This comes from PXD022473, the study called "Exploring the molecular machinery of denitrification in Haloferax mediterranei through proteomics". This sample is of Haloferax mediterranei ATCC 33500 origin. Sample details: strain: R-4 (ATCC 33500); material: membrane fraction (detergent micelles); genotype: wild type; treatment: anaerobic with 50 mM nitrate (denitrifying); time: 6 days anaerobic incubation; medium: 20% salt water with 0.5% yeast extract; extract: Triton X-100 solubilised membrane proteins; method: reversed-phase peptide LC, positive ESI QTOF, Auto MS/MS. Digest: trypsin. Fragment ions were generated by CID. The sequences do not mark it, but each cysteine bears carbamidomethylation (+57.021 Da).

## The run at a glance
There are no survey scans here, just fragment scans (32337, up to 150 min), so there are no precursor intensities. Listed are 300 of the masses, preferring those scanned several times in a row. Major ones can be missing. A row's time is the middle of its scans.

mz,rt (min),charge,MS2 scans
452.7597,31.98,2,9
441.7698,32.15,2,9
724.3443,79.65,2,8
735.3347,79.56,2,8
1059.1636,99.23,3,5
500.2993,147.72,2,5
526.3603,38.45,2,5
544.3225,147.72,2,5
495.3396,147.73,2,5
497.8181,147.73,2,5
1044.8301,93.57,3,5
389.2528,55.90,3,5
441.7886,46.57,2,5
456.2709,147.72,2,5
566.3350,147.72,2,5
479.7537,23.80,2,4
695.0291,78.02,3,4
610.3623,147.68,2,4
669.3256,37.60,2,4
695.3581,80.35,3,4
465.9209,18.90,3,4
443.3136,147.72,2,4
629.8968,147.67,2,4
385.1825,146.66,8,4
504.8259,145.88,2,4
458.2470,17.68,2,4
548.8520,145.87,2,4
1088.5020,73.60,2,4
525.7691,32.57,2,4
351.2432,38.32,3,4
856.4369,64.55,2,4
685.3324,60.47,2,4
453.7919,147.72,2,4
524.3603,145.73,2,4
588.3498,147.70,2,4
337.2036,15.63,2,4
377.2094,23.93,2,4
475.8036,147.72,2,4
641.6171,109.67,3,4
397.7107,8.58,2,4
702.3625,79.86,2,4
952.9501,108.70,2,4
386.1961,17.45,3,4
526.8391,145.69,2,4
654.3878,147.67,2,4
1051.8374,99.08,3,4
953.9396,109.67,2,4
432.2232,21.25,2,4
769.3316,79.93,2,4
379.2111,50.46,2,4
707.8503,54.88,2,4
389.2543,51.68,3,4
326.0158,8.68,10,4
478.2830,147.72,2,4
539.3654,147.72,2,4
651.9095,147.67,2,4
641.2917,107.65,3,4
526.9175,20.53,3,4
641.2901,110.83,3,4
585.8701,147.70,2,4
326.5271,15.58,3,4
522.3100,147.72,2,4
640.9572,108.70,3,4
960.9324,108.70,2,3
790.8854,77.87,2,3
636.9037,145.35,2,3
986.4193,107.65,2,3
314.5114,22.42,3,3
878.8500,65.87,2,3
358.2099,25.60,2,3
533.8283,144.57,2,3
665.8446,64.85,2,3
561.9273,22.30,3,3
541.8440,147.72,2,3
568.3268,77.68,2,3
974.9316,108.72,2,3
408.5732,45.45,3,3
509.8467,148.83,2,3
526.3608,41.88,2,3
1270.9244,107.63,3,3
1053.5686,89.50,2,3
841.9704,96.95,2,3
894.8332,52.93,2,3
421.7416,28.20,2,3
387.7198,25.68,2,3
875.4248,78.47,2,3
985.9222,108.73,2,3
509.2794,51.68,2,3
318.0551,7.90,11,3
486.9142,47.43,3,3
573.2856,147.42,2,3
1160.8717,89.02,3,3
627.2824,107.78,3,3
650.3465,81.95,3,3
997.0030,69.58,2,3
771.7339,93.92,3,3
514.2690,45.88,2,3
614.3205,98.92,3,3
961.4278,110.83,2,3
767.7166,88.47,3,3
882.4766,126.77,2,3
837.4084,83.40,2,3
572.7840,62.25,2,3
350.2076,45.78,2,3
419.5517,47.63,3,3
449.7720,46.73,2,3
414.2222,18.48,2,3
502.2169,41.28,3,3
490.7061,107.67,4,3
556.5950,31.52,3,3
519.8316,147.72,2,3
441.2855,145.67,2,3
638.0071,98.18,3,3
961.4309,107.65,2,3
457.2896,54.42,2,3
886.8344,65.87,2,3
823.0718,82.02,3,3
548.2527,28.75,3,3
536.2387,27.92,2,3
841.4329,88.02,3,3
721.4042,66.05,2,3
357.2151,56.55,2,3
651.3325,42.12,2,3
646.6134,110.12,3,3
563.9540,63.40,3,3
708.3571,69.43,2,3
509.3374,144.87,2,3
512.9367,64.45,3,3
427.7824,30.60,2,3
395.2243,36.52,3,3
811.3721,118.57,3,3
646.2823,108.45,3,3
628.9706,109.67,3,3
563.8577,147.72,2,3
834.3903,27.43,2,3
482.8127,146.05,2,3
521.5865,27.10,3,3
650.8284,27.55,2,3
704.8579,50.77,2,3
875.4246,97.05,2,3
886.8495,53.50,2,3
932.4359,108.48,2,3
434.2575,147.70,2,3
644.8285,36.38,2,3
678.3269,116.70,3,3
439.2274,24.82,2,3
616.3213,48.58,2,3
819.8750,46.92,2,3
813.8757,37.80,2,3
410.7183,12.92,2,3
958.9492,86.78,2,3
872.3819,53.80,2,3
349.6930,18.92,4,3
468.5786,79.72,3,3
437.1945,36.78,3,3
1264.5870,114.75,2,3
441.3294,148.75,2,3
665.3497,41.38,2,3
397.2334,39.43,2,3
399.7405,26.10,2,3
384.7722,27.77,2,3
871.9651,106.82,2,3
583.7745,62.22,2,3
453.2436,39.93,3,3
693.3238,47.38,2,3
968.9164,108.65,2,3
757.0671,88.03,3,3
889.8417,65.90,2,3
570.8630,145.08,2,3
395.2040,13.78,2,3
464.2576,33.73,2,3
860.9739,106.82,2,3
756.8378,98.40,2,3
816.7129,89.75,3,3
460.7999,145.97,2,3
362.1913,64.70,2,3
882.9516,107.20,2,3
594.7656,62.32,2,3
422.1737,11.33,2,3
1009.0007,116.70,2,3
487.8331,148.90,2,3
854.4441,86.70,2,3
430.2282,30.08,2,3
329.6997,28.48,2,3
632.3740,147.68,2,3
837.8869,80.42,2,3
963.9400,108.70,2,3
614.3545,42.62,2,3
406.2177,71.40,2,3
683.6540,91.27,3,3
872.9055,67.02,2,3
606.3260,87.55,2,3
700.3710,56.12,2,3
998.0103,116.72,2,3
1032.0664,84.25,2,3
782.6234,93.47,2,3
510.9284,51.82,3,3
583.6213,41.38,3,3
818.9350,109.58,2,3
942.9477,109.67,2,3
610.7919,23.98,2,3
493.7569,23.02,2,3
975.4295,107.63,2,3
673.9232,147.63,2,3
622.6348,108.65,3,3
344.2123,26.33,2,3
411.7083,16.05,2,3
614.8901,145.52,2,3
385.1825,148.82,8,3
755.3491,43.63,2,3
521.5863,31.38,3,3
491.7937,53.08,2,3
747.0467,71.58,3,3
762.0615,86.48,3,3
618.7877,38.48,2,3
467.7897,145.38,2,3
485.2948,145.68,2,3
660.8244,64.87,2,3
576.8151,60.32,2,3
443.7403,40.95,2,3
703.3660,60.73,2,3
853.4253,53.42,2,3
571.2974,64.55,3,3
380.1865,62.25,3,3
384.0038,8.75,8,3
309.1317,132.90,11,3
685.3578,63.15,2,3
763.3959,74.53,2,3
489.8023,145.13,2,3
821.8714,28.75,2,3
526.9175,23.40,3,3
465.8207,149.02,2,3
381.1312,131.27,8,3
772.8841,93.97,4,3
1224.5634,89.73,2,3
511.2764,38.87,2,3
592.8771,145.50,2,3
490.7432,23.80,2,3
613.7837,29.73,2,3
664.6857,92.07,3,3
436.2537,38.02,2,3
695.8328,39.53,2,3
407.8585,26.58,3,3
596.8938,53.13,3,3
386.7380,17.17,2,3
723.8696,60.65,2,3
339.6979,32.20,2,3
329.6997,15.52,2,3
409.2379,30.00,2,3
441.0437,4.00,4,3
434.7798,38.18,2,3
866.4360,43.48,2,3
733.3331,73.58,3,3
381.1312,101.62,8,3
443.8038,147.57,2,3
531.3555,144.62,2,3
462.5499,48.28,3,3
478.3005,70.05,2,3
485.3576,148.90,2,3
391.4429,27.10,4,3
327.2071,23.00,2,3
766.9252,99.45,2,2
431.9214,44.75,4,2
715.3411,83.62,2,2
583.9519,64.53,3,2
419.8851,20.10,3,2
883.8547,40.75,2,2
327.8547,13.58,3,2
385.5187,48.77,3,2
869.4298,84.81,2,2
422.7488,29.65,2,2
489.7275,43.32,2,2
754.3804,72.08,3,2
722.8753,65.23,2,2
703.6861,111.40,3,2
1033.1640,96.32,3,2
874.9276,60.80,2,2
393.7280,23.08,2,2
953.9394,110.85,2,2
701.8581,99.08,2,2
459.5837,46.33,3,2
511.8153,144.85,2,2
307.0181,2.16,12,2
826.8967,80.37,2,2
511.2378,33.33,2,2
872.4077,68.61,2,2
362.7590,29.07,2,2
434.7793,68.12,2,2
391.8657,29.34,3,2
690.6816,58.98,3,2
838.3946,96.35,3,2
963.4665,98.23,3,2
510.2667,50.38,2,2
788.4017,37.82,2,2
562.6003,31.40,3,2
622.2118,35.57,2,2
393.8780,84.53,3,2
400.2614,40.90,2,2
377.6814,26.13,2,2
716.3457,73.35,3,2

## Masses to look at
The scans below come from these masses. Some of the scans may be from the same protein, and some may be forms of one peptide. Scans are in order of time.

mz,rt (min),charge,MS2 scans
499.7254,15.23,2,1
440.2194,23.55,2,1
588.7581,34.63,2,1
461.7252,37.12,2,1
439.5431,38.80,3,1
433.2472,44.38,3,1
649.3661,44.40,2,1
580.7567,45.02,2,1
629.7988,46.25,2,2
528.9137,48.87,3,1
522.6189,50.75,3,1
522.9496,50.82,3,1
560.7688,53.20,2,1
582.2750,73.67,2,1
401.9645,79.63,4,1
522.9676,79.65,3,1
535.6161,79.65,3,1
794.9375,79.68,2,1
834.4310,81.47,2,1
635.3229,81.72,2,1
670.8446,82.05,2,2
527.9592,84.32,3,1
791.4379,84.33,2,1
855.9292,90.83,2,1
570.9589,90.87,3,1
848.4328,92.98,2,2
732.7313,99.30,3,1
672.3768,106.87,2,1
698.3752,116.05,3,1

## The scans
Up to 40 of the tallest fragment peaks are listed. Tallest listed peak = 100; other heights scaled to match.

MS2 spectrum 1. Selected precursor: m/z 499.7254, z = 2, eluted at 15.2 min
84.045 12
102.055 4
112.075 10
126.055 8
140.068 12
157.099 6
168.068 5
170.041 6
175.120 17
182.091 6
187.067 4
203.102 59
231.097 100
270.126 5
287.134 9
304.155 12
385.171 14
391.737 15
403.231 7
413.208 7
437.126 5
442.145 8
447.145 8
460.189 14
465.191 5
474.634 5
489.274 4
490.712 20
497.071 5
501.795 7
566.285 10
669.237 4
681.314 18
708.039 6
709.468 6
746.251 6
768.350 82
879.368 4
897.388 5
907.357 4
Peptide: TESDYVER
How sure: secure
Ion assignments:
84.045 12 Imm-E-H2O
102.055 4 Imm-E
112.075 10 unassigned
126.055 8 unassigned
140.068 12 unassigned
157.099 6 unassigned
168.068 5 unassigned
170.041 6 unassigned
175.120 17 y1
182.091 6 unassigned
187.067 4 unassigned
203.102 59 a2
231.097 100 b2
270.126 5 unassigned
287.134 9 y2-NH3
304.155 12 unassigned
385.171 14 unassigned
391.737 15 unassigned
403.231 7 y3
413.208 7 unassigned
437.126 5 unassigned
442.145 8 unassigned
447.145 8 unassigned
460.189 14 unassigned
465.191 5 unassigned
474.634 5 unassigned
489.274 4 unassigned
490.712 20 precursor-H2O^2+
497.071 5 unassigned
501.795 7 unassigned
566.285 10 y4
669.237 4 unassigned
681.314 18 y5
708.039 6 unassigned
709.468 6 unassigned
746.251 6 unassigned
768.350 82 y6
879.368 4 y7-H2O
897.388 5 y7
907.357 4 unassigned

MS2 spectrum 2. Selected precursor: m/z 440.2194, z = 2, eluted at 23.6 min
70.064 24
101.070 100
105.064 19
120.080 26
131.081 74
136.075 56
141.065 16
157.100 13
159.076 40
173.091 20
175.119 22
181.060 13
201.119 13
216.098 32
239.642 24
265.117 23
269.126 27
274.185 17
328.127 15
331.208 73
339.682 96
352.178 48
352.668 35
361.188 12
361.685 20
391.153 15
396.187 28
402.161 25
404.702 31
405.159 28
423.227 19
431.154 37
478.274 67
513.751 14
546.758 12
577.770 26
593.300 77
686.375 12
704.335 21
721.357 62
Peptide: ASQDFGVR
How sure: secure
Ion assignments:
70.064 24 unassigned
101.070 100 Imm-Q
105.064 19 unassigned
120.080 26 Imm-F
131.081 74 a2
136.075 56 unassigned
141.065 16 b2-H2O
157.100 13 unassigned
159.076 40 b2
173.091 20 unassigned
175.119 22 y1
181.060 13 unassigned
201.119 13 unassigned
216.098 32 int. SQ
239.642 24 y4^2+
265.117 23 unassigned
269.126 27 b3-H2O
274.185 17 y2
328.127 15 unassigned
331.208 73 y3
339.682 96 unassigned
352.178 48 y6-H2O^2+
352.668 35 y6-NH3^2+
361.188 12 y6^2+
361.685 20 unassigned
391.153 15 unassigned
396.187 28 y7-NH3^2+
402.161 25 b4
404.702 31 y7^2+
405.159 28 unassigned
423.227 19 unassigned
431.154 37 unassigned
478.274 67 y4
513.751 14 unassigned
546.758 12 unassigned
577.770 26 unassigned
593.300 77 y5
686.375 12 unassigned
704.335 21 y6-NH3
721.357 62 y6

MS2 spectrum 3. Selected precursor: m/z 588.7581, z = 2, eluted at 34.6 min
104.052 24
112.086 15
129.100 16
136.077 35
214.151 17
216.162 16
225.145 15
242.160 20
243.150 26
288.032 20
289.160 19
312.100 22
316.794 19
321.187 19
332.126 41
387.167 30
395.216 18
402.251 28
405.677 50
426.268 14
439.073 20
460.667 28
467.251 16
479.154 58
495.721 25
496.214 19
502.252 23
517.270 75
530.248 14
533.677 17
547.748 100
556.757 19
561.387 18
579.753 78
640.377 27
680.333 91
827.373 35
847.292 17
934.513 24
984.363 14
Peptide: EGYM(+15.99)YDLNR
How sure: probable
Ion assignments:
104.052 24 Imm-M
112.086 15 Imm-R-NH3
129.100 16 unassigned
136.077 35 Imm-Y
214.151 17 unassigned
216.162 16 unassigned
225.145 15 unassigned
242.160 20 unassigned
243.150 26 unassigned
288.032 20 unassigned
289.160 19 y2
312.100 22 unassigned
316.794 19 unassigned
321.187 19 unassigned
332.126 41 b3-H2O
387.167 30 unassigned
395.216 18 unassigned
402.251 28 y3
405.677 50 y6-NH3^2+
426.268 14 unassigned
439.073 20 unassigned
460.667 28 unassigned
467.251 16 unassigned
479.154 58 b4-H2O
495.721 25 y7^2+
496.214 19 unassigned
502.252 23 unassigned
517.270 75 y4
530.248 14 unassigned
533.677 17 unassigned
547.748 100 unassigned
556.757 19 unassigned
561.387 18 unassigned
579.753 78 precursor-H2O^2+
640.377 27 unassigned
680.333 91 y5
827.373 35 y6
847.292 17 unassigned
934.513 24 unassigned
984.363 14 b8-H2O

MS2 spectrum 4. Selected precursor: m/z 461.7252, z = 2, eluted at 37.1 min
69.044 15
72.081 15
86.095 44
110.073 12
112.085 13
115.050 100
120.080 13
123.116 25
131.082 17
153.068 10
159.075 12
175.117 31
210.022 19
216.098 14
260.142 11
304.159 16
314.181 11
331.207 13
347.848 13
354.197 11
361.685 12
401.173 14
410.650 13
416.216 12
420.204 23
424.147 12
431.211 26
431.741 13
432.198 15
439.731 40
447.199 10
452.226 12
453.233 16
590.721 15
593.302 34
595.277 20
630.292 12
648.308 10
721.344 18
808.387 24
Relative to scan 2, the neutral mass is about 43.01 Da heavier. The peaks in common include scan 2's y1, y3, y5 and y6.
Peptide: (+43.01)-ASQDFGVR
How sure: probable
Ion assignments:
69.044 15 unassigned
72.081 15 Imm-V
86.095 44 unassigned
110.073 12 unassigned
112.085 13 Imm-R-NH3
115.050 100 b1
120.080 13 Imm-F
123.116 25 unassigned
131.082 17 unassigned
153.068 10 unassigned
159.075 12 unassigned
175.117 31 y1
210.022 19 unassigned
216.098 14 unassigned
260.142 11 unassigned
304.159 16 unassigned
314.181 11 y3-NH3
331.207 13 y3
347.848 13 unassigned
354.197 11 unassigned
361.685 12 unassigned
401.173 14 unassigned
410.650 13 unassigned
416.216 12 unassigned
420.204 23 unassigned
424.147 12 unassigned
431.211 26 unassigned
431.741 13 unassigned
432.198 15 unassigned
439.731 40 unassigned
447.199 10 unassigned
452.226 12 unassigned
453.233 16 unassigned
590.721 15 unassigned
593.302 34 y5
595.277 20 unassigned
630.292 12 unassigned
648.308 10 unassigned
721.344 18 y6
808.387 24 y7

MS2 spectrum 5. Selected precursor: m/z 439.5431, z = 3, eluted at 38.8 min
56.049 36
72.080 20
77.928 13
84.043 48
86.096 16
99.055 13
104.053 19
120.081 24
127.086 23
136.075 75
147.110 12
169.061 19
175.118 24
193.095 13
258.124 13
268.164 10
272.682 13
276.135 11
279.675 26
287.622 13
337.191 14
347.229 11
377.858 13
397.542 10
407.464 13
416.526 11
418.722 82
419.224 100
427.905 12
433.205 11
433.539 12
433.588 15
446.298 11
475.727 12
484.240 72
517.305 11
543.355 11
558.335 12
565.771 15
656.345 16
Peptide: EGYMYDLNRR
How sure: probable
Ion assignments:
56.049 36 unassigned
72.080 20 unassigned
77.928 13 unassigned
84.043 48 Imm-E-H2O
86.096 16 Imm-L/I
99.055 13 unassigned
104.053 19 Imm-M
120.081 24 unassigned
127.086 23 unassigned
136.075 75 Imm-Y
147.110 12 unassigned
169.061 19 b2-H2O
175.118 24 y1
193.095 13 unassigned
258.124 13 unassigned
268.164 10 unassigned
272.682 13 unassigned
276.135 11 unassigned
279.675 26 y4^2+
287.622 13 unassigned
337.191 14 y5^2+
347.229 11 unassigned
377.858 13 unassigned
397.542 10 unassigned
407.464 13 unassigned
416.526 11 unassigned
418.722 82 y6^2+
419.224 100 unassigned
427.905 12 unassigned
433.205 11 unassigned
433.539 12 precursor-H2O^3+
433.588 15 unassigned
446.298 11 unassigned
475.727 12 y7-NH3^2+
484.240 72 y7^2+
517.305 11 unassigned
543.355 11 unassigned
558.335 12 unassigned
565.771 15 y8^2+
656.345 16 y5-NH3

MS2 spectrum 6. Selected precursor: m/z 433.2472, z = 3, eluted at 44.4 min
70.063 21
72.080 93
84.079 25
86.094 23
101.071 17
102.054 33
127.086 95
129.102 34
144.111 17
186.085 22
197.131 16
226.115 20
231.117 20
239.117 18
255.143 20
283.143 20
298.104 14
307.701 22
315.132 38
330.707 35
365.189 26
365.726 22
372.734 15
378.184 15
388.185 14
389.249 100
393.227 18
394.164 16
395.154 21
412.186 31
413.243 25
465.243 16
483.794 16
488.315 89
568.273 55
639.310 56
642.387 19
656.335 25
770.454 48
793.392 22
Peptide: QGEPVGAK(+43.01)VTLR
How sure: probable
Ion assignments:
70.063 21 Imm-P
72.080 93 Imm-V
84.079 25 unassigned
86.094 23 Imm-L/I
101.071 17 a1
102.054 33 Imm-E
127.086 95 unassigned
129.102 34 unassigned
144.111 17 unassigned
186.085 22 b2
197.131 16 unassigned
226.115 20 unassigned
231.117 20 unassigned
239.117 18 unassigned
255.143 20 unassigned
283.143 20 unassigned
298.104 14 b3-NH3
307.701 22 unassigned
315.132 38 b3
330.707 35 unassigned
365.189 26 unassigned
365.726 22 y6^2+
372.734 15 unassigned
378.184 15 unassigned
388.185 14 unassigned
389.249 100 y3
393.227 18 unassigned
394.164 16 unassigned
395.154 21 b4-NH3
412.186 31 b4
413.243 25 unassigned
465.243 16 unassigned
483.794 16 y9-NH3^2+
488.315 89 y4
568.273 55 b6
639.310 56 b7
642.387 19 y5-NH3
656.335 25 unassigned
770.454 48 y7-NH3
793.392 22 b8-NH3

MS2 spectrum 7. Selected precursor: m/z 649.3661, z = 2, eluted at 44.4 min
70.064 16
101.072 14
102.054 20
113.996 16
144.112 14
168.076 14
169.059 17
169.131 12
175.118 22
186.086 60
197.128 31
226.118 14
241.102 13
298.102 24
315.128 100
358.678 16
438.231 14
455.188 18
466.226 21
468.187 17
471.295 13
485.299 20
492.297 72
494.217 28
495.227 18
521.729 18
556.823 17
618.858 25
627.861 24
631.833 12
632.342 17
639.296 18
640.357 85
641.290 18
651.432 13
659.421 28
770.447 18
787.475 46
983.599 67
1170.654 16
Peptide: QGEPVGAK(+43.01)VTLR
How sure: outside chance
Ion assignments:
70.064 16 Imm-P
101.072 14 a1
102.054 20 Imm-E
113.996 16 unassigned
144.112 14 unassigned
168.076 14 b2-H2O
169.059 17 b2-NH3
169.131 12 unassigned
175.118 22 y1
186.086 60 b2
197.128 31 int. PV
226.118 14 unassigned
241.102 13 unassigned
298.102 24 b3-NH3
315.128 100 b3
358.678 16 unassigned
438.231 14 unassigned
455.188 18 unassigned
466.226 21 unassigned
468.187 17 unassigned
471.295 13 y4-NH3
485.299 20 unassigned
492.297 72 y9^2+
494.217 28 b5-NH3
495.227 18 unassigned
521.729 18 unassigned
556.823 17 y10^2+
618.858 25 unassigned
627.861 24 unassigned
631.833 12 unassigned
632.342 17 unassigned
639.296 18 unassigned
640.357 85 precursor-H2O^2+
641.290 18 unassigned
651.432 13 unassigned
659.421 28 y5
770.447 18 y7-NH3
787.475 46 y7
983.599 67 y9
1170.654 16 unassigned

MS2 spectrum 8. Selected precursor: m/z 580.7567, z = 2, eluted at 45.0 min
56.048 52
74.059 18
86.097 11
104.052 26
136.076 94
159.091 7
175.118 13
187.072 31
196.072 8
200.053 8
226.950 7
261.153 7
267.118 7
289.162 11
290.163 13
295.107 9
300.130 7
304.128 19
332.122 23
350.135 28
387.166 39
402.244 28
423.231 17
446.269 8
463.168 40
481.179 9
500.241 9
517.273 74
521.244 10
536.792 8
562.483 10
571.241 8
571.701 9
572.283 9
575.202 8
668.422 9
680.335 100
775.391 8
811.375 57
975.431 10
Relative to scan 3, this peptide measures about 16.00 Da lighter. Shared peaks include scan 3's y2, y3, y4 and y5. Moved by the same mass: that scan's y6 to 811.375.
Peptide: EGYMYDLNR
How sure: secure
Ion assignments:
56.048 52 unassigned
74.059 18 unassigned
86.097 11 Imm-L/I
104.052 26 Imm-M
136.076 94 Imm-Y
159.091 7 unassigned
175.118 13 y1
187.072 31 b2
196.072 8 unassigned
200.053 8 unassigned
226.950 7 unassigned
261.153 7 unassigned
267.118 7 unassigned
289.162 11 y2
290.163 13 unassigned
295.107 9 unassigned
300.130 7 unassigned
304.128 19 unassigned
332.122 23 b3-H2O
350.135 28 b3
387.166 39 unassigned
402.244 28 y3
423.231 17 unassigned
446.269 8 unassigned
463.168 40 b4-H2O
481.179 9 b4
500.241 9 y4-NH3
517.273 74 y4
521.244 10 unassigned
536.792 8 unassigned
562.483 10 unassigned
571.241 8 unassigned
571.701 9 unassigned
572.283 9 unassigned
575.202 8 unassigned
668.422 9 unassigned
680.335 100 y5
775.391 8 unassigned
811.375 57 y6
975.431 10 unassigned

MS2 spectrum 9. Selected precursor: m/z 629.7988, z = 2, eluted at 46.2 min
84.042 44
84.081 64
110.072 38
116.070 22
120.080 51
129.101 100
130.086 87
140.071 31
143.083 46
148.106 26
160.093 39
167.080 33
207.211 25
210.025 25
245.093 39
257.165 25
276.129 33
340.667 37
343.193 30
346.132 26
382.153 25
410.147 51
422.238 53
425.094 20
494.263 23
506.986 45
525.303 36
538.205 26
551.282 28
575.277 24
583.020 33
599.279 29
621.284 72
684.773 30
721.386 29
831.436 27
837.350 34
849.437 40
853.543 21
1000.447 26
Peptide: unidentified

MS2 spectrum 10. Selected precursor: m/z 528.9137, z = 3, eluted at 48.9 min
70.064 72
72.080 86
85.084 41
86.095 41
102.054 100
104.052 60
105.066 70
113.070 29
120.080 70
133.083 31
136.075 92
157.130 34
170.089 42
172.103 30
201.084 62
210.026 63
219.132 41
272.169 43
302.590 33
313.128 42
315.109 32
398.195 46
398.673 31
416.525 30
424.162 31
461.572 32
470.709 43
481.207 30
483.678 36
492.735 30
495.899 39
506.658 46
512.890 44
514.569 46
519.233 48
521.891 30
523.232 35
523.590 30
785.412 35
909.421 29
Peptide: no reliable match

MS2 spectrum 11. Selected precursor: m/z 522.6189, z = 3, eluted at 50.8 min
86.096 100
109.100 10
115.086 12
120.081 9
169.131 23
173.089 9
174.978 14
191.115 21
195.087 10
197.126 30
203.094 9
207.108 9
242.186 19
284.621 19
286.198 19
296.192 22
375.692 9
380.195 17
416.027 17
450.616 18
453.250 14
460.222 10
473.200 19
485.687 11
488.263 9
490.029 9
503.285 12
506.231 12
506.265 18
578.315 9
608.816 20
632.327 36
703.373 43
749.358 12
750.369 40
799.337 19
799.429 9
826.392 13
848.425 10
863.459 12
Peptide: LHTTPEAIAELNTR
How sure: probable
Ion assignments:
86.096 100 Imm-L/I
109.100 10 unassigned
115.086 12 unassigned
120.081 9 unassigned
169.131 23 unassigned
173.089 9 unassigned
174.978 14 unassigned
191.115 21 unassigned
195.087 10 unassigned
197.126 30 unassigned
203.094 9 unassigned
207.108 9 unassigned
242.186 19 unassigned
284.621 19 unassigned
286.198 19 unassigned
296.192 22 unassigned
375.692 9 b7^2+
380.195 17 unassigned
416.027 17 unassigned
450.616 18 unassigned
453.250 14 b4
460.222 10 unassigned
473.200 19 unassigned
485.687 11 unassigned
488.263 9 unassigned
490.029 9 unassigned
503.285 12 y4
506.231 12 unassigned
506.265 18 unassigned
578.315 9 unassigned
608.816 20 unassigned
632.327 36 y5
703.373 43 y6
749.358 12 unassigned
750.369 40 b7
799.337 19 unassigned
799.429 9 y7-NH3
826.392 13 unassigned
848.425 10 unassigned
863.459 12 b8

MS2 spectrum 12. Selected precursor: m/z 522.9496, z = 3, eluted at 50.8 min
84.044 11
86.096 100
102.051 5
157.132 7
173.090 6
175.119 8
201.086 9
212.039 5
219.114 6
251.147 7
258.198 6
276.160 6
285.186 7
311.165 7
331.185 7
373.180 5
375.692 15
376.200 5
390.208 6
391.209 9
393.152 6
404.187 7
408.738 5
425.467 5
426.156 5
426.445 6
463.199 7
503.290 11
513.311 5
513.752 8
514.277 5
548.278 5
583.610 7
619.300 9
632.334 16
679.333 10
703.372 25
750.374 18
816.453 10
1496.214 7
Peptide: LHTTPEAIAELNTR selected as M+1
How sure: secure
Ion assignments:
84.044 11 Imm-E-H2O
86.096 100 Imm-L/I
102.051 5 unassigned
157.132 7 unassigned
173.090 6 int. EA-CO
175.119 8 y1
201.086 9 int. EA
212.039 5 unassigned
219.114 6 unassigned
251.147 7 b2
258.198 6 unassigned
276.160 6 y2
285.186 7 unassigned
311.165 7 unassigned
331.185 7 unassigned
373.180 5 y3-NH3
375.692 15 b7^2+
376.200 5 unassigned
390.208 6 y3
391.209 9 unassigned
393.152 6 unassigned
404.187 7 unassigned
408.738 5 y7^2+
425.467 5 unassigned
426.156 5 unassigned
426.445 6 unassigned
463.199 7 unassigned
503.290 11 y4
513.311 5 unassigned
513.752 8 unassigned
514.277 5 unassigned
548.278 5 unassigned
583.610 7 unassigned
619.300 9 unassigned
632.334 16 y5
679.333 10 b6
703.372 25 y6
750.374 18 b7
816.453 10 y7
1496.214 7 unassigned

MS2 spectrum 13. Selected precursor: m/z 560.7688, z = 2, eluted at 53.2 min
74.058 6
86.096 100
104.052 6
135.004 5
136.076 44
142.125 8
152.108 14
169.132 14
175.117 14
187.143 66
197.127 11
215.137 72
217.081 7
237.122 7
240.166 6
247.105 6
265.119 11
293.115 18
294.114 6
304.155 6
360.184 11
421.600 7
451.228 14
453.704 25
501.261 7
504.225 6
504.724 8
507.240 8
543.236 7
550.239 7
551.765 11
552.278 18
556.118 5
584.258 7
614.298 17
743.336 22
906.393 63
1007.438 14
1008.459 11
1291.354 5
Peptide: LTYEYFER
How sure: secure
Ion assignments:
74.058 6 Imm-T
86.096 100 Imm-L/I
104.052 6 unassigned
135.004 5 unassigned
136.076 44 Imm-Y
142.125 8 unassigned
152.108 14 unassigned
169.132 14 unassigned
175.117 14 y1
187.143 66 a2
197.127 11 b2-H2O
215.137 72 b2
217.081 7 unassigned
237.122 7 int. TY-CO
240.166 6 unassigned
247.105 6 int. TY-H2O
265.119 11 int. TY
293.115 18 unassigned
294.114 6 unassigned
304.155 6 y2
360.184 11 b3-H2O
421.600 7 unassigned
451.228 14 y3
453.704 25 y6^2+
501.261 7 unassigned
504.225 6 y7^2+
504.724 8 y7^2+ iso1
507.240 8 b4
543.236 7 unassigned
550.239 7 unassigned
551.765 11 precursor-H2O^2+
552.278 18 unassigned
556.118 5 unassigned
584.258 7 unassigned
614.298 17 y4
743.336 22 y5
906.393 63 y6
1007.438 14 y7
1008.459 11 unassigned
1291.354 5 unassigned

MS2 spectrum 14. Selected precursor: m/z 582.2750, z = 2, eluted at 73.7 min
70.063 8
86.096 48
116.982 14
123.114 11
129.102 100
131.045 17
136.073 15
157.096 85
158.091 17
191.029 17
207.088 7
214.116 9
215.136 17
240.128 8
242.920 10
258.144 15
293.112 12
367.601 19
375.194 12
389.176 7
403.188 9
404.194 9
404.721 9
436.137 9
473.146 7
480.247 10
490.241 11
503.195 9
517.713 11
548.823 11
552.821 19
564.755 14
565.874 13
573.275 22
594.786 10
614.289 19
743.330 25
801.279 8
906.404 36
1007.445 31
Relative to scan 13, this peptide measures about 43.01 Da heavier. Shared peaks include scan 13's y4, y5, y6 and y7. Shifted by that mass: that scan's b2 to 258.144.
Peptide: (+43.01)-LTYEYFER
How sure: probable
Ion assignments:
70.063 8 unassigned
86.096 48 Imm-L/I
116.982 14 unassigned
123.114 11 unassigned
129.102 100 a1
131.045 17 unassigned
136.073 15 unassigned
157.096 85 b1
158.091 17 y1-NH3
191.029 17 unassigned
207.088 7 unassigned
214.116 9 unassigned
215.136 17 unassigned
240.128 8 unassigned
242.920 10 unassigned
258.144 15 b2
293.112 12 int. YE
367.601 19 unassigned
375.194 12 unassigned
389.176 7 unassigned
403.188 9 unassigned
404.194 9 unassigned
404.721 9 unassigned
436.137 9 unassigned
473.146 7 unassigned
480.247 10 unassigned
490.241 11 unassigned
503.195 9 unassigned
517.713 11 unassigned
548.823 11 unassigned
552.821 19 unassigned
564.755 14 unassigned
565.874 13 unassigned
573.275 22 precursor-H2O^2+
594.786 10 unassigned
614.289 19 y4
743.330 25 y5
801.279 8 unassigned
906.404 36 y6
1007.445 31 y7

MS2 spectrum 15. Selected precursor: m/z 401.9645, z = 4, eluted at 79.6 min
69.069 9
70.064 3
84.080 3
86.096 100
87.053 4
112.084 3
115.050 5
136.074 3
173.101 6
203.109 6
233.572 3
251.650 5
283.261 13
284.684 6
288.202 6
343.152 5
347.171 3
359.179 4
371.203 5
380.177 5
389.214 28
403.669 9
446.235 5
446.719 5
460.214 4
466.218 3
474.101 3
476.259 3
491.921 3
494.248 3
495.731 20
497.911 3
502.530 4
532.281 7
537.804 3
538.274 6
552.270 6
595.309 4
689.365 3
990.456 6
Peptide: LNSLNPELAILGGQK + a calcium ion in place of two protons (+37.947 Da) (site open)
How sure: uncertain
Ion assignments:
69.069 9 unassigned
70.064 3 Imm-P
84.080 3 Imm-K-NH3
86.096 100 Imm-L/I
87.053 4 unassigned
112.084 3 unassigned
115.050 5 int. GG
136.074 3 unassigned
173.101 6 unassigned
203.109 6 unassigned
233.572 3 unassigned
251.650 5 y5^2+
283.261 13 unassigned
284.684 6 unassigned
288.202 6 unassigned
343.152 5 unassigned
347.171 3 unassigned
359.179 4 unassigned
371.203 5 y4-H2O
380.177 5 unassigned
389.214 28 y4
403.669 9 unassigned
446.235 5 unassigned
446.719 5 unassigned
460.214 4 unassigned
466.218 3 unassigned
474.101 3 unassigned
476.259 3 unassigned
491.921 3 unassigned
494.248 3 unassigned
495.731 20 unassigned
497.911 3 unassigned
502.530 4 unassigned
532.281 7 y10^2+
537.804 3 unassigned
538.274 6 unassigned
552.270 6 unassigned
595.309 4 unassigned
689.365 3 y13^2+
990.456 6 b9

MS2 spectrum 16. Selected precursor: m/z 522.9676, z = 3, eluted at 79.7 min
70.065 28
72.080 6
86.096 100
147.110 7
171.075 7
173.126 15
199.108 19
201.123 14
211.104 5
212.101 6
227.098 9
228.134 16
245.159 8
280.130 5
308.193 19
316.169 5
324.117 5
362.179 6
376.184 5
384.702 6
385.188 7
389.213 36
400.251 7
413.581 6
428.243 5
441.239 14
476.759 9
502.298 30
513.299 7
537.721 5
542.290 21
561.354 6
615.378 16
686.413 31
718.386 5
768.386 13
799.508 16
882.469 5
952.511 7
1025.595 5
Peptide: LNSLNPELAILGGQK
How sure: secure
Ion assignments:
70.065 28 Imm-P
72.080 6 unassigned
86.096 100 Imm-L/I
147.110 7 y1
171.075 7 unassigned
173.126 15 int. SL-CO
199.108 19 unassigned
201.123 14 int. SL
211.104 5 b2-NH3
212.101 6 int. NP
227.098 9 unassigned
228.134 16 b2
245.159 8 unassigned
280.130 5 unassigned
308.193 19 y6^2+
316.169 5 unassigned
324.117 5 unassigned
362.179 6 unassigned
376.184 5 unassigned
384.702 6 unassigned
385.188 7 unassigned
389.213 36 y4
400.251 7 y8^2+
413.581 6 unassigned
428.243 5 b4
441.239 14 unassigned
476.759 9 unassigned
502.298 30 y5
513.299 7 y10^2+
537.721 5 unassigned
542.290 21 b5
561.354 6 unassigned
615.378 16 y6
686.413 31 y7
718.386 5 y14-H2O^2+
768.386 13 b7
799.508 16 y8
882.469 5 unassigned
952.511 7 b9
1025.595 5 y10

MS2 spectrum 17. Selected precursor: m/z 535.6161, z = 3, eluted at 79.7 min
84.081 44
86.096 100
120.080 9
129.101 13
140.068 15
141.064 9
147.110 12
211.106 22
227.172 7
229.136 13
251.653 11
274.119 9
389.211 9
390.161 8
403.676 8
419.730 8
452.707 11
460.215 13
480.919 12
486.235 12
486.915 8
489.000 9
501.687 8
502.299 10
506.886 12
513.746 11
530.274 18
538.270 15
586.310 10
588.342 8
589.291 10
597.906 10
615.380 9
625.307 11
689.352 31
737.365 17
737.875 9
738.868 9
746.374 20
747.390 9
Against scan 16, the neutral mass is about 37.95 Da heavier. The peaks in common include that scan's y1, y4, y5 and y6.
Peptide: LNSLNPELAILGGQK and a calcium ion in place of two protons (+37.947 Da), position not fixed by the fragments
How sure: probable
Ion assignments:
84.081 44 Imm-K-NH3
86.096 100 Imm-L/I
120.080 9 unassigned
129.101 13 y1-H2O
140.068 15 unassigned
141.064 9 unassigned
147.110 12 y1
211.106 22 b2-NH3
227.172 7 int. IL
229.136 13 unassigned
251.653 11 y5^2+
274.119 9 unassigned
389.211 9 y4
390.161 8 unassigned
403.676 8 unassigned
419.730 8 unassigned
452.707 11 unassigned
460.215 13 unassigned
480.919 12 unassigned
486.235 12 unassigned
486.915 8 unassigned
489.000 9 unassigned
501.687 8 unassigned
502.299 10 y5
506.886 12 unassigned
513.746 11 unassigned
530.274 18 unassigned
538.270 15 unassigned
586.310 10 unassigned
588.342 8 unassigned
589.291 10 y11^2+
597.906 10 unassigned
615.380 9 y6
625.307 11 unassigned
689.352 31 y13^2+
737.365 17 y14-H2O^2+
737.875 9 y14-NH3^2+
738.868 9 unassigned
746.374 20 y14^2+
747.390 9 unassigned

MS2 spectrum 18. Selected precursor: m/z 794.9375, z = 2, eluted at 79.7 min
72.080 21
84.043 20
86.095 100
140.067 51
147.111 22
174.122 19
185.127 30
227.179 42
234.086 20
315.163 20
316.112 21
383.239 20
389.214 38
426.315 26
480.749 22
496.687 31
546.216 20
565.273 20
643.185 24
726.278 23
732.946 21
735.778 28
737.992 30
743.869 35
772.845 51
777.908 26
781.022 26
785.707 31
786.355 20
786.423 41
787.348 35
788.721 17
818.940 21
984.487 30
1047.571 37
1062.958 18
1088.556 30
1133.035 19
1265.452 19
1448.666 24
Peptide: LNSLNPELAILGGQK, carrying a sodium ion in place of a proton (+21.982 Da) at an undetermined site
How sure: outside chance
Ion assignments:
72.080 21 unassigned
84.043 20 unassigned
86.095 100 Imm-L/I
140.067 51 unassigned
147.111 22 y1
174.122 19 unassigned
185.127 30 unassigned
227.179 42 unassigned
234.086 20 unassigned
315.163 20 b3
316.112 21 unassigned
383.239 20 unassigned
389.214 38 y4
426.315 26 unassigned
480.749 22 unassigned
496.687 31 unassigned
546.216 20 unassigned
565.273 20 unassigned
643.185 24 unassigned
726.278 23 unassigned
732.946 21 unassigned
735.778 28 unassigned
737.992 30 unassigned
743.869 35 unassigned
772.845 51 unassigned
777.908 26 unassigned
781.022 26 unassigned
785.707 31 unassigned
786.355 20 unassigned
786.423 41 precursor-NH3^2+
787.348 35 unassigned
788.721 17 unassigned
818.940 21 unassigned
984.487 30 unassigned
1047.571 37 y10
1062.958 18 unassigned
1088.556 30 unassigned
1133.035 19 unassigned
1265.452 19 unassigned
1448.666 24 unassigned

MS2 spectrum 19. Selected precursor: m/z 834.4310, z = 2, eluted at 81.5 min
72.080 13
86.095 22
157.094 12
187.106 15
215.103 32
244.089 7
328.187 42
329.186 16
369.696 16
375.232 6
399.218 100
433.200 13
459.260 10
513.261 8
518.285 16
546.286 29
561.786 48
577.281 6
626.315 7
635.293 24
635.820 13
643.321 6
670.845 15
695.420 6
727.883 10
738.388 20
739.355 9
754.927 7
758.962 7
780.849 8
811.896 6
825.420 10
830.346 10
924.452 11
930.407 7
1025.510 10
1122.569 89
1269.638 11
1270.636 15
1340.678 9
Peptide: DVLAFPTWPHETVR
How sure: secure
Ion assignments:
72.080 13 Imm-V
86.095 22 Imm-L/I
157.094 12 unassigned
187.106 15 a2
215.103 32 b2
244.089 7 unassigned
328.187 42 b3
329.186 16 unassigned
369.696 16 unassigned
375.232 6 y3
399.218 100 b4
433.200 13 unassigned
459.260 10 unassigned
513.261 8 y8^2+
518.285 16 unassigned
546.286 29 b5
561.786 48 y9^2+
577.281 6 unassigned
626.315 7 y10-H2O^2+
635.293 24 unassigned
635.820 13 unassigned
643.321 6 unassigned
670.845 15 y11^2+
695.420 6 unassigned
727.883 10 unassigned
738.388 20 y6
739.355 9 unassigned
754.927 7 unassigned
758.962 7 unassigned
780.849 8 unassigned
811.896 6 unassigned
825.420 10 precursor-H2O^2+
830.346 10 unassigned
924.452 11 y7
930.407 7 unassigned
1025.510 10 y8
1122.569 89 y9
1269.638 11 y10
1270.636 15 y10 iso1
1340.678 9 y11

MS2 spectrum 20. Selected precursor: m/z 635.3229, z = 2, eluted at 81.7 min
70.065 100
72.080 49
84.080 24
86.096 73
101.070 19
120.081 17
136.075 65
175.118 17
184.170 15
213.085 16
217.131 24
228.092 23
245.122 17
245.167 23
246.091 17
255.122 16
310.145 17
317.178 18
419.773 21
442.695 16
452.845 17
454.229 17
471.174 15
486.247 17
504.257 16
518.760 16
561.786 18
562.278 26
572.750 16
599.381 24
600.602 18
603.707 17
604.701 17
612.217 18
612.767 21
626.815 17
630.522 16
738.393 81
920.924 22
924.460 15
Compared with scan 19, the neutral mass is about 398.22 Da lighter. Shared peaks include that scan's y6, y7 and y9^2+.
Peptide: FPTWPHETVR
How sure: uncertain
Ion assignments:
70.065 100 Imm-P
72.080 49 Imm-V
84.080 24 unassigned
86.096 73 unassigned
101.070 19 unassigned
120.081 17 Imm-F
136.075 65 unassigned
175.118 17 y1
184.170 15 unassigned
213.085 16 unassigned
217.131 24 a2
228.092 23 unassigned
245.122 17 unassigned
245.167 23 unassigned
246.091 17 unassigned
255.122 16 unassigned
310.145 17 unassigned
317.178 18 unassigned
419.773 21 unassigned
442.695 16 unassigned
452.845 17 unassigned
454.229 17 y7-NH3^2+
471.174 15 unassigned
486.247 17 unassigned
504.257 16 y8-H2O^2+
518.760 16 unassigned
561.786 18 y9^2+
562.278 26 unassigned
572.750 16 unassigned
599.381 24 unassigned
600.602 18 unassigned
603.707 17 unassigned
604.701 17 unassigned
612.217 18 unassigned
612.767 21 unassigned
626.815 17 precursor-NH3^2+
630.522 16 unassigned
738.393 81 y6
920.924 22 unassigned
924.460 15 y7

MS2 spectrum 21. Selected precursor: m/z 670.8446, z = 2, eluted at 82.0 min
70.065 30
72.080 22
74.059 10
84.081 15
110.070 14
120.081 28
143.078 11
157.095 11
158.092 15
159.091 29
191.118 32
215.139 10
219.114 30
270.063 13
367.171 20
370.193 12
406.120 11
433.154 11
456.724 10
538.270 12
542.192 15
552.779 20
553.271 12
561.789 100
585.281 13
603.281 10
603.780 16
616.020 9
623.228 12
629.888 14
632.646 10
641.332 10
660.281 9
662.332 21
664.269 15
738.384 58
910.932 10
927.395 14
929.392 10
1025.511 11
Compared with scan 19, the neutral mass is about 327.17 Da lighter. The peaks in common include that scan's y6, y8 and y9^2+. Shifted by that mass: scan 19's b5 to 219.114 (b2 here).
Peptide: AFPTWPHETVR
How sure: uncertain
Ion assignments:
70.065 30 Imm-P
72.080 22 Imm-V
74.059 10 Imm-T
84.081 15 unassigned
110.070 14 Imm-H
120.081 28 Imm-F
143.078 11 unassigned
157.095 11 unassigned
158.092 15 y1-NH3
159.091 29 Imm-W
191.118 32 a2
215.139 10 unassigned
219.114 30 b2
270.063 13 unassigned
367.171 20 unassigned
370.193 12 unassigned
406.120 11 unassigned
433.154 11 unassigned
456.724 10 unassigned
538.270 12 unassigned
542.192 15 unassigned
552.779 20 y9-H2O^2+
553.271 12 y9-NH3^2+
561.789 100 y9^2+
585.281 13 b5-H2O
603.281 10 b5
603.780 16 unassigned
616.020 9 unassigned
623.228 12 unassigned
629.888 14 unassigned
632.646 10 unassigned
641.332 10 y5
660.281 9 unassigned
662.332 21 precursor-NH3^2+
664.269 15 unassigned
738.384 58 y6
910.932 10 unassigned
927.395 14 unassigned
929.392 10 unassigned
1025.511 11 y8

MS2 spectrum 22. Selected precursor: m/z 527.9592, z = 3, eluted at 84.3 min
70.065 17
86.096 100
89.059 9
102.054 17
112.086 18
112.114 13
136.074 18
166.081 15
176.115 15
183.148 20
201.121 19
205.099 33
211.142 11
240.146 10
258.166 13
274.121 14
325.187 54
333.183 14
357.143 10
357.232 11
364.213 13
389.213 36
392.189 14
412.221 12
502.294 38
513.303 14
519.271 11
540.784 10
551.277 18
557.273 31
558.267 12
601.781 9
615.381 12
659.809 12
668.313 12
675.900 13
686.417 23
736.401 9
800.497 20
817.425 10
Peptide: MTPLNPELAILGGQK
How sure: probable
Ion assignments:
70.065 17 Imm-P
86.096 100 Imm-L/I
89.059 9 unassigned
102.054 17 Imm-E
112.086 18 unassigned
112.114 13 unassigned
136.074 18 unassigned
166.081 15 unassigned
176.115 15 unassigned
183.148 20 int. PL-CO
201.121 19 unassigned
205.099 33 a2
211.142 11 int. PL
240.146 10 unassigned
258.166 13 unassigned
274.121 14 unassigned
325.187 54 int. PLN
333.183 14 unassigned
357.143 10 unassigned
357.232 11 unassigned
364.213 13 unassigned
389.213 36 y4
392.189 14 unassigned
412.221 12 unassigned
502.294 38 y5
513.303 14 y10^2+
519.271 11 unassigned
540.784 10 unassigned
551.277 18 int. PLNPE
557.273 31 b5
558.267 12 unassigned
601.781 9 unassigned
615.381 12 y6
659.809 12 unassigned
668.313 12 unassigned
675.900 13 unassigned
686.417 23 y7
736.401 9 unassigned
800.497 20 unassigned
817.425 10 unassigned

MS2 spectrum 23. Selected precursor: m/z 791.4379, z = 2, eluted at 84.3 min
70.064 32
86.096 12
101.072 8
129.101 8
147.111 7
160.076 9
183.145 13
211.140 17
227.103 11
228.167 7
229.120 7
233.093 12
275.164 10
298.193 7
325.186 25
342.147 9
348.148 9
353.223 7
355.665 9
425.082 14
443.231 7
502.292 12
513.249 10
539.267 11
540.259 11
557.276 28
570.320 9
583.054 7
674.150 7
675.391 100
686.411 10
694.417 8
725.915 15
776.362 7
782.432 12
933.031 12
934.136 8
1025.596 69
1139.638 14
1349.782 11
The same neutral mass as scan 22, in a different charge state and at about the same time. Shared peaks include scan 22's b5, y5 and y7.
Peptide: MTPLNPELAILGGQK
How sure: secure
Ion assignments:
70.064 32 Imm-P
86.096 12 Imm-L/I
101.072 8 Imm-Q
129.101 8 y1-H2O
147.111 7 y1
160.076 9 unassigned
183.145 13 unassigned
211.140 17 unassigned
227.103 11 int. PE
228.167 7 unassigned
229.120 7 unassigned
233.093 12 b2
275.164 10 unassigned
298.193 7 unassigned
325.186 25 int. PLN
342.147 9 unassigned
348.148 9 unassigned
353.223 7 unassigned
355.665 9 unassigned
425.082 14 unassigned
443.231 7 b4
502.292 12 y5
513.249 10 unassigned
539.267 11 b5-H2O
540.259 11 b5-NH3
557.276 28 b5
570.320 9 y11^2+
583.054 7 unassigned
674.150 7 unassigned
675.391 100 y13^2+
686.411 10 y7
694.417 8 unassigned
725.915 15 y14^2+
776.362 7 unassigned
782.432 12 precursor-H2O^2+
933.031 12 unassigned
934.136 8 unassigned
1025.596 69 y10
1139.638 14 y11
1349.782 11 y13

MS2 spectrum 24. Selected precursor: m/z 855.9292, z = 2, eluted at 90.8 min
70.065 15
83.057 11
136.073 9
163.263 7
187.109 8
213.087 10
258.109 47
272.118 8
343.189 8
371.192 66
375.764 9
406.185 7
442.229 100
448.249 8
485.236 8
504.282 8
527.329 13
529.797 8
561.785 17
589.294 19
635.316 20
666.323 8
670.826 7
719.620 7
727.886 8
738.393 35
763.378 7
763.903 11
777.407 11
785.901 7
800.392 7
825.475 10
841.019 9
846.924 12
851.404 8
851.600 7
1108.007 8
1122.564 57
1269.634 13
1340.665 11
Peptide: (+43.01)-DVLAFPTWPHETVR
How sure: outside chance
Ion assignments:
70.065 15 Imm-P
83.057 11 unassigned
136.073 9 unassigned
163.263 7 unassigned
187.109 8 unassigned
213.087 10 unassigned
258.109 47 b2
272.118 8 unassigned
343.189 8 unassigned
371.192 66 b3
375.764 9 unassigned
406.185 7 unassigned
442.229 100 b4
448.249 8 unassigned
485.236 8 unassigned
504.282 8 y4
527.329 13 unassigned
529.797 8 unassigned
561.785 17 y9^2+
589.294 19 b5
635.316 20 y10^2+
666.323 8 unassigned
670.826 7 unassigned
719.620 7 unassigned
727.886 8 unassigned
738.393 35 y6
763.378 7 unassigned
763.903 11 unassigned
777.407 11 unassigned
785.901 7 unassigned
800.392 7 unassigned
825.475 10 unassigned
841.019 9 unassigned
846.924 12 precursor-H2O^2+
851.404 8 unassigned
851.600 7 unassigned
1108.007 8 unassigned
1122.564 57 y9
1269.634 13 y10
1340.665 11 y11

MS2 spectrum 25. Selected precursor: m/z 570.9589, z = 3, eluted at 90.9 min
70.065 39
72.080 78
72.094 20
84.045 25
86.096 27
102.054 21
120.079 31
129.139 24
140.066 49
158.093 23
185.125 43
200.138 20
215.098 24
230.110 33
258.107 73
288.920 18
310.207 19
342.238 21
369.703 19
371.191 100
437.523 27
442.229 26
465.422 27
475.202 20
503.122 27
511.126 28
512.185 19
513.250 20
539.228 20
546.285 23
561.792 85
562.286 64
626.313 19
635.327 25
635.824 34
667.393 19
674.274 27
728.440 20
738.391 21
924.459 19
Peptide: (+43.01)-DVLAFPTWPHETVR
How sure: outside chance
Ion assignments:
70.065 39 Imm-P
72.080 78 Imm-V
72.094 20 unassigned
84.045 25 Imm-E-H2O
86.096 27 Imm-L/I
102.054 21 Imm-E
120.079 31 Imm-F
129.139 24 unassigned
140.066 49 unassigned
158.093 23 y1-NH3
185.125 43 unassigned
200.138 20 unassigned
215.098 24 unassigned
230.110 33 a2
258.107 73 b2
288.920 18 unassigned
310.207 19 unassigned
342.238 21 unassigned
369.703 19 y6^2+
371.191 100 b3
437.523 27 unassigned
442.229 26 b4
465.422 27 unassigned
475.202 20 unassigned
503.122 27 unassigned
511.126 28 unassigned
512.185 19 unassigned
513.250 20 unassigned
539.228 20 unassigned
546.285 23 unassigned
561.792 85 y9^2+
562.286 64 unassigned
626.313 19 y10-H2O^2+
635.327 25 y10^2+
635.824 34 y10^2+ iso1
667.393 19 unassigned
674.274 27 unassigned
728.440 20 unassigned
738.391 21 y6
924.459 19 y7

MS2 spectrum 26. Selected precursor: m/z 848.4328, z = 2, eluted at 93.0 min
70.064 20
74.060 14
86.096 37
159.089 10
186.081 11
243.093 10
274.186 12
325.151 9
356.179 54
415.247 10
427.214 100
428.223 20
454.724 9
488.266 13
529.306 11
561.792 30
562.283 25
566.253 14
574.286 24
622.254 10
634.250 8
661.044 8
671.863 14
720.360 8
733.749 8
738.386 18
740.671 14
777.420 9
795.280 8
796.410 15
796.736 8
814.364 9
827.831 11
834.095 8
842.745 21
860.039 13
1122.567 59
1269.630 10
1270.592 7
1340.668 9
Peptide: (+27.99)-DVLAFPTWPHETVR
How sure: uncertain
Ion assignments:
70.064 20 Imm-P
74.060 14 Imm-T
86.096 37 Imm-L/I
159.089 10 Imm-W
186.081 11 unassigned
243.093 10 b2
274.186 12 y2
325.151 9 unassigned
356.179 54 b3
415.247 10 unassigned
427.214 100 b4
428.223 20 unassigned
454.724 9 unassigned
488.266 13 unassigned
529.306 11 unassigned
561.792 30 y9^2+
562.283 25 unassigned
566.253 14 unassigned
574.286 24 b5
622.254 10 unassigned
634.250 8 unassigned
661.044 8 unassigned
671.863 14 unassigned
720.360 8 unassigned
733.749 8 unassigned
738.386 18 y6
740.671 14 unassigned
777.420 9 unassigned
795.280 8 unassigned
796.410 15 unassigned
796.736 8 unassigned
814.364 9 unassigned
827.831 11 unassigned
834.095 8 unassigned
842.745 21 unassigned
860.039 13 unassigned
1122.567 59 y9
1269.630 10 y10
1270.592 7 unassigned
1340.668 9 y11

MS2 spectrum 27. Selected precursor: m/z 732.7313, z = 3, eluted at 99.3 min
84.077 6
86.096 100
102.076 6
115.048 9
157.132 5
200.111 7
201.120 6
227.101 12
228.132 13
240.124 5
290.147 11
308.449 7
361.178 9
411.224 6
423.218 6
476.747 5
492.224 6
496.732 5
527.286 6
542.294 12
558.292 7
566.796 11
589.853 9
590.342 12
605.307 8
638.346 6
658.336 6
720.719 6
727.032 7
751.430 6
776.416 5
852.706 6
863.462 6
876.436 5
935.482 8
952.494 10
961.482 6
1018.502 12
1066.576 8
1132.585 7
Relative to scan 16, this peptide measures about 629.29 Da heavier. Shared peaks include that scan's b2, b5 and b9. Shifted by that mass: that scan's y1 to 776.416 (y6 here), y4 to 1018.502 (y9 here).
Peptide: LNSLNPELAILGGQK(+43.01)LMADR
How sure: probable
Ion assignments:
84.077 6 unassigned
86.096 100 Imm-L/I
102.076 6 unassigned
115.048 9 int. GG
157.132 5 unassigned
200.111 7 unassigned
201.120 6 unassigned
227.101 12 int. PE
228.132 13 b2
240.124 5 unassigned
290.147 11 y2
308.449 7 unassigned
361.178 9 y3
411.224 6 b4-NH3
423.218 6 unassigned
476.747 5 unassigned
492.224 6 y4
496.732 5 unassigned
527.286 6 unassigned
542.294 12 b5
558.292 7 unassigned
566.796 11 unassigned
589.853 9 unassigned
590.342 12 unassigned
605.307 8 y5
638.346 6 unassigned
658.336 6 unassigned
720.719 6 unassigned
727.032 7 unassigned
751.430 6 unassigned
776.416 5 y6
852.706 6 unassigned
863.462 6 b8-H2O
876.436 5 unassigned
935.482 8 b9-NH3
952.494 10 b9
961.482 6 y8
1018.502 12 y9
1066.576 8 unassigned
1132.585 7 unassigned

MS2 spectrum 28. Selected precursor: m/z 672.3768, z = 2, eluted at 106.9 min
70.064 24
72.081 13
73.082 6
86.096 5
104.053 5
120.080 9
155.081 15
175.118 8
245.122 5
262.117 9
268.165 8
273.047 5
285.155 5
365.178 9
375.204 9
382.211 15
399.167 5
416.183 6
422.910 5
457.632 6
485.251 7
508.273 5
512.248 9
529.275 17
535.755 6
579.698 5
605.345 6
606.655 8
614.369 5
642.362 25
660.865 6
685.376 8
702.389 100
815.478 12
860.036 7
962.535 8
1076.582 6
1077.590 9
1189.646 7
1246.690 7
Peptide: none found

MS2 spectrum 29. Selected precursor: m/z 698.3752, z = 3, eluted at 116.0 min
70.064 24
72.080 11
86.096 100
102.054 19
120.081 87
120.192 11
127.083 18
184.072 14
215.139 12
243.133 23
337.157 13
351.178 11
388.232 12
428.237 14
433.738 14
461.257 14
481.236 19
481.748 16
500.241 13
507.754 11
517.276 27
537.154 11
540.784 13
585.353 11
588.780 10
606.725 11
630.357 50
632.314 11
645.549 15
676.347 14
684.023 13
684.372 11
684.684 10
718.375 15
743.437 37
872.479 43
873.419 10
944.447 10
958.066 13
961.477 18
Peptide: unassigned

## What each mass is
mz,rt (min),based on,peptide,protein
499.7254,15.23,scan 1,TESDYVER,petD
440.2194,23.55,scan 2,ASQDFGVR,rpl5
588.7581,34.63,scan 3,EGYM(+15.99)YDLNR,petD
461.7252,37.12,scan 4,(+43.01)-ASQDFGVR,rpl5
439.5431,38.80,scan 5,EGYMYDLNRR,petD
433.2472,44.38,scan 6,QGEPVGAK(+43.01)VTLR,rpl5
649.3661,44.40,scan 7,QGEPVGAK(+43.01)VTLR (only a guess),"rpl5, if the peptide is right"
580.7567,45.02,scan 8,EGYMYDLNR,petD
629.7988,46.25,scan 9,not assigned,-
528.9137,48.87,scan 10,not assigned,-
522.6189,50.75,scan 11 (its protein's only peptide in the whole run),LHTTPEAIAELNTR,hmgR (rests on one peptide)
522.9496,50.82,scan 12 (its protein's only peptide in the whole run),LHTTPEAIAELNTR selected as M+1,hmgR (rests on one peptide)
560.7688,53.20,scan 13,LTYEYFER,petD
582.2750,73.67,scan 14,(+43.01)-LTYEYFER,petD
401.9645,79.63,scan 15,"LNSLNPELAILGGQK, carrying a calcium ion in place of two protons (+37.947 Da) at an undetermined site (only a guess)","petD, if the peptide is right"
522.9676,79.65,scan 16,LNSLNPELAILGGQK,petD
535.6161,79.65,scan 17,"LNSLNPELAILGGQK and a calcium ion in place of two protons (+37.947 Da), position not fixed by the fragments",petD
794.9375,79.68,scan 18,LNSLNPELAILGGQK + a sodium ion in place of a proton (+21.982 Da) (site open) (only a guess),"petD, if the peptide is right"
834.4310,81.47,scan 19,DVLAFPTWPHETVR,petD
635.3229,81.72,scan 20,FPTWPHETVR (uncertain),"petD, if the peptide is right"
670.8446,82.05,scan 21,AFPTWPHETVR (uncertain),"petD, if the peptide is right"
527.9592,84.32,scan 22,MTPLNPELAILGGQK,a variant or close relative of petD
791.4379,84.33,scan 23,MTPLNPELAILGGQK,a variant or close relative of petD
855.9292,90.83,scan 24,(+43.01)-DVLAFPTWPHETVR (only a guess),"petD, if the peptide is right"
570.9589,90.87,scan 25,(+43.01)-DVLAFPTWPHETVR (only a guess),"petD, if the peptide is right"
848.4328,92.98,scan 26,(+27.99)-DVLAFPTWPHETVR (only a guess),"petD, if the peptide is right"
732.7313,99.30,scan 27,LNSLNPELAILGGQK(+43.01)LMADR,petD
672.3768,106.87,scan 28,not assigned,-
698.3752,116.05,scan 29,not assigned,-

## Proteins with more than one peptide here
- Scans 1, 3, 5, 8, 13, 14, 16, 17, 19, 22, 23 and 27: 8 peptides of Cytochrome B (petD, I3R2S3) or of its close relatives. Scans 15, 18, 20, 21, 24, 25 and 26 may belong here too.
- Scans 2, 4 and 6: 2 peptides of Large ribosomal subunit protein uL5 (rpl5, P50557). These scans cover residues 53-72 of its 172 residues. Scan 7 may belong here too.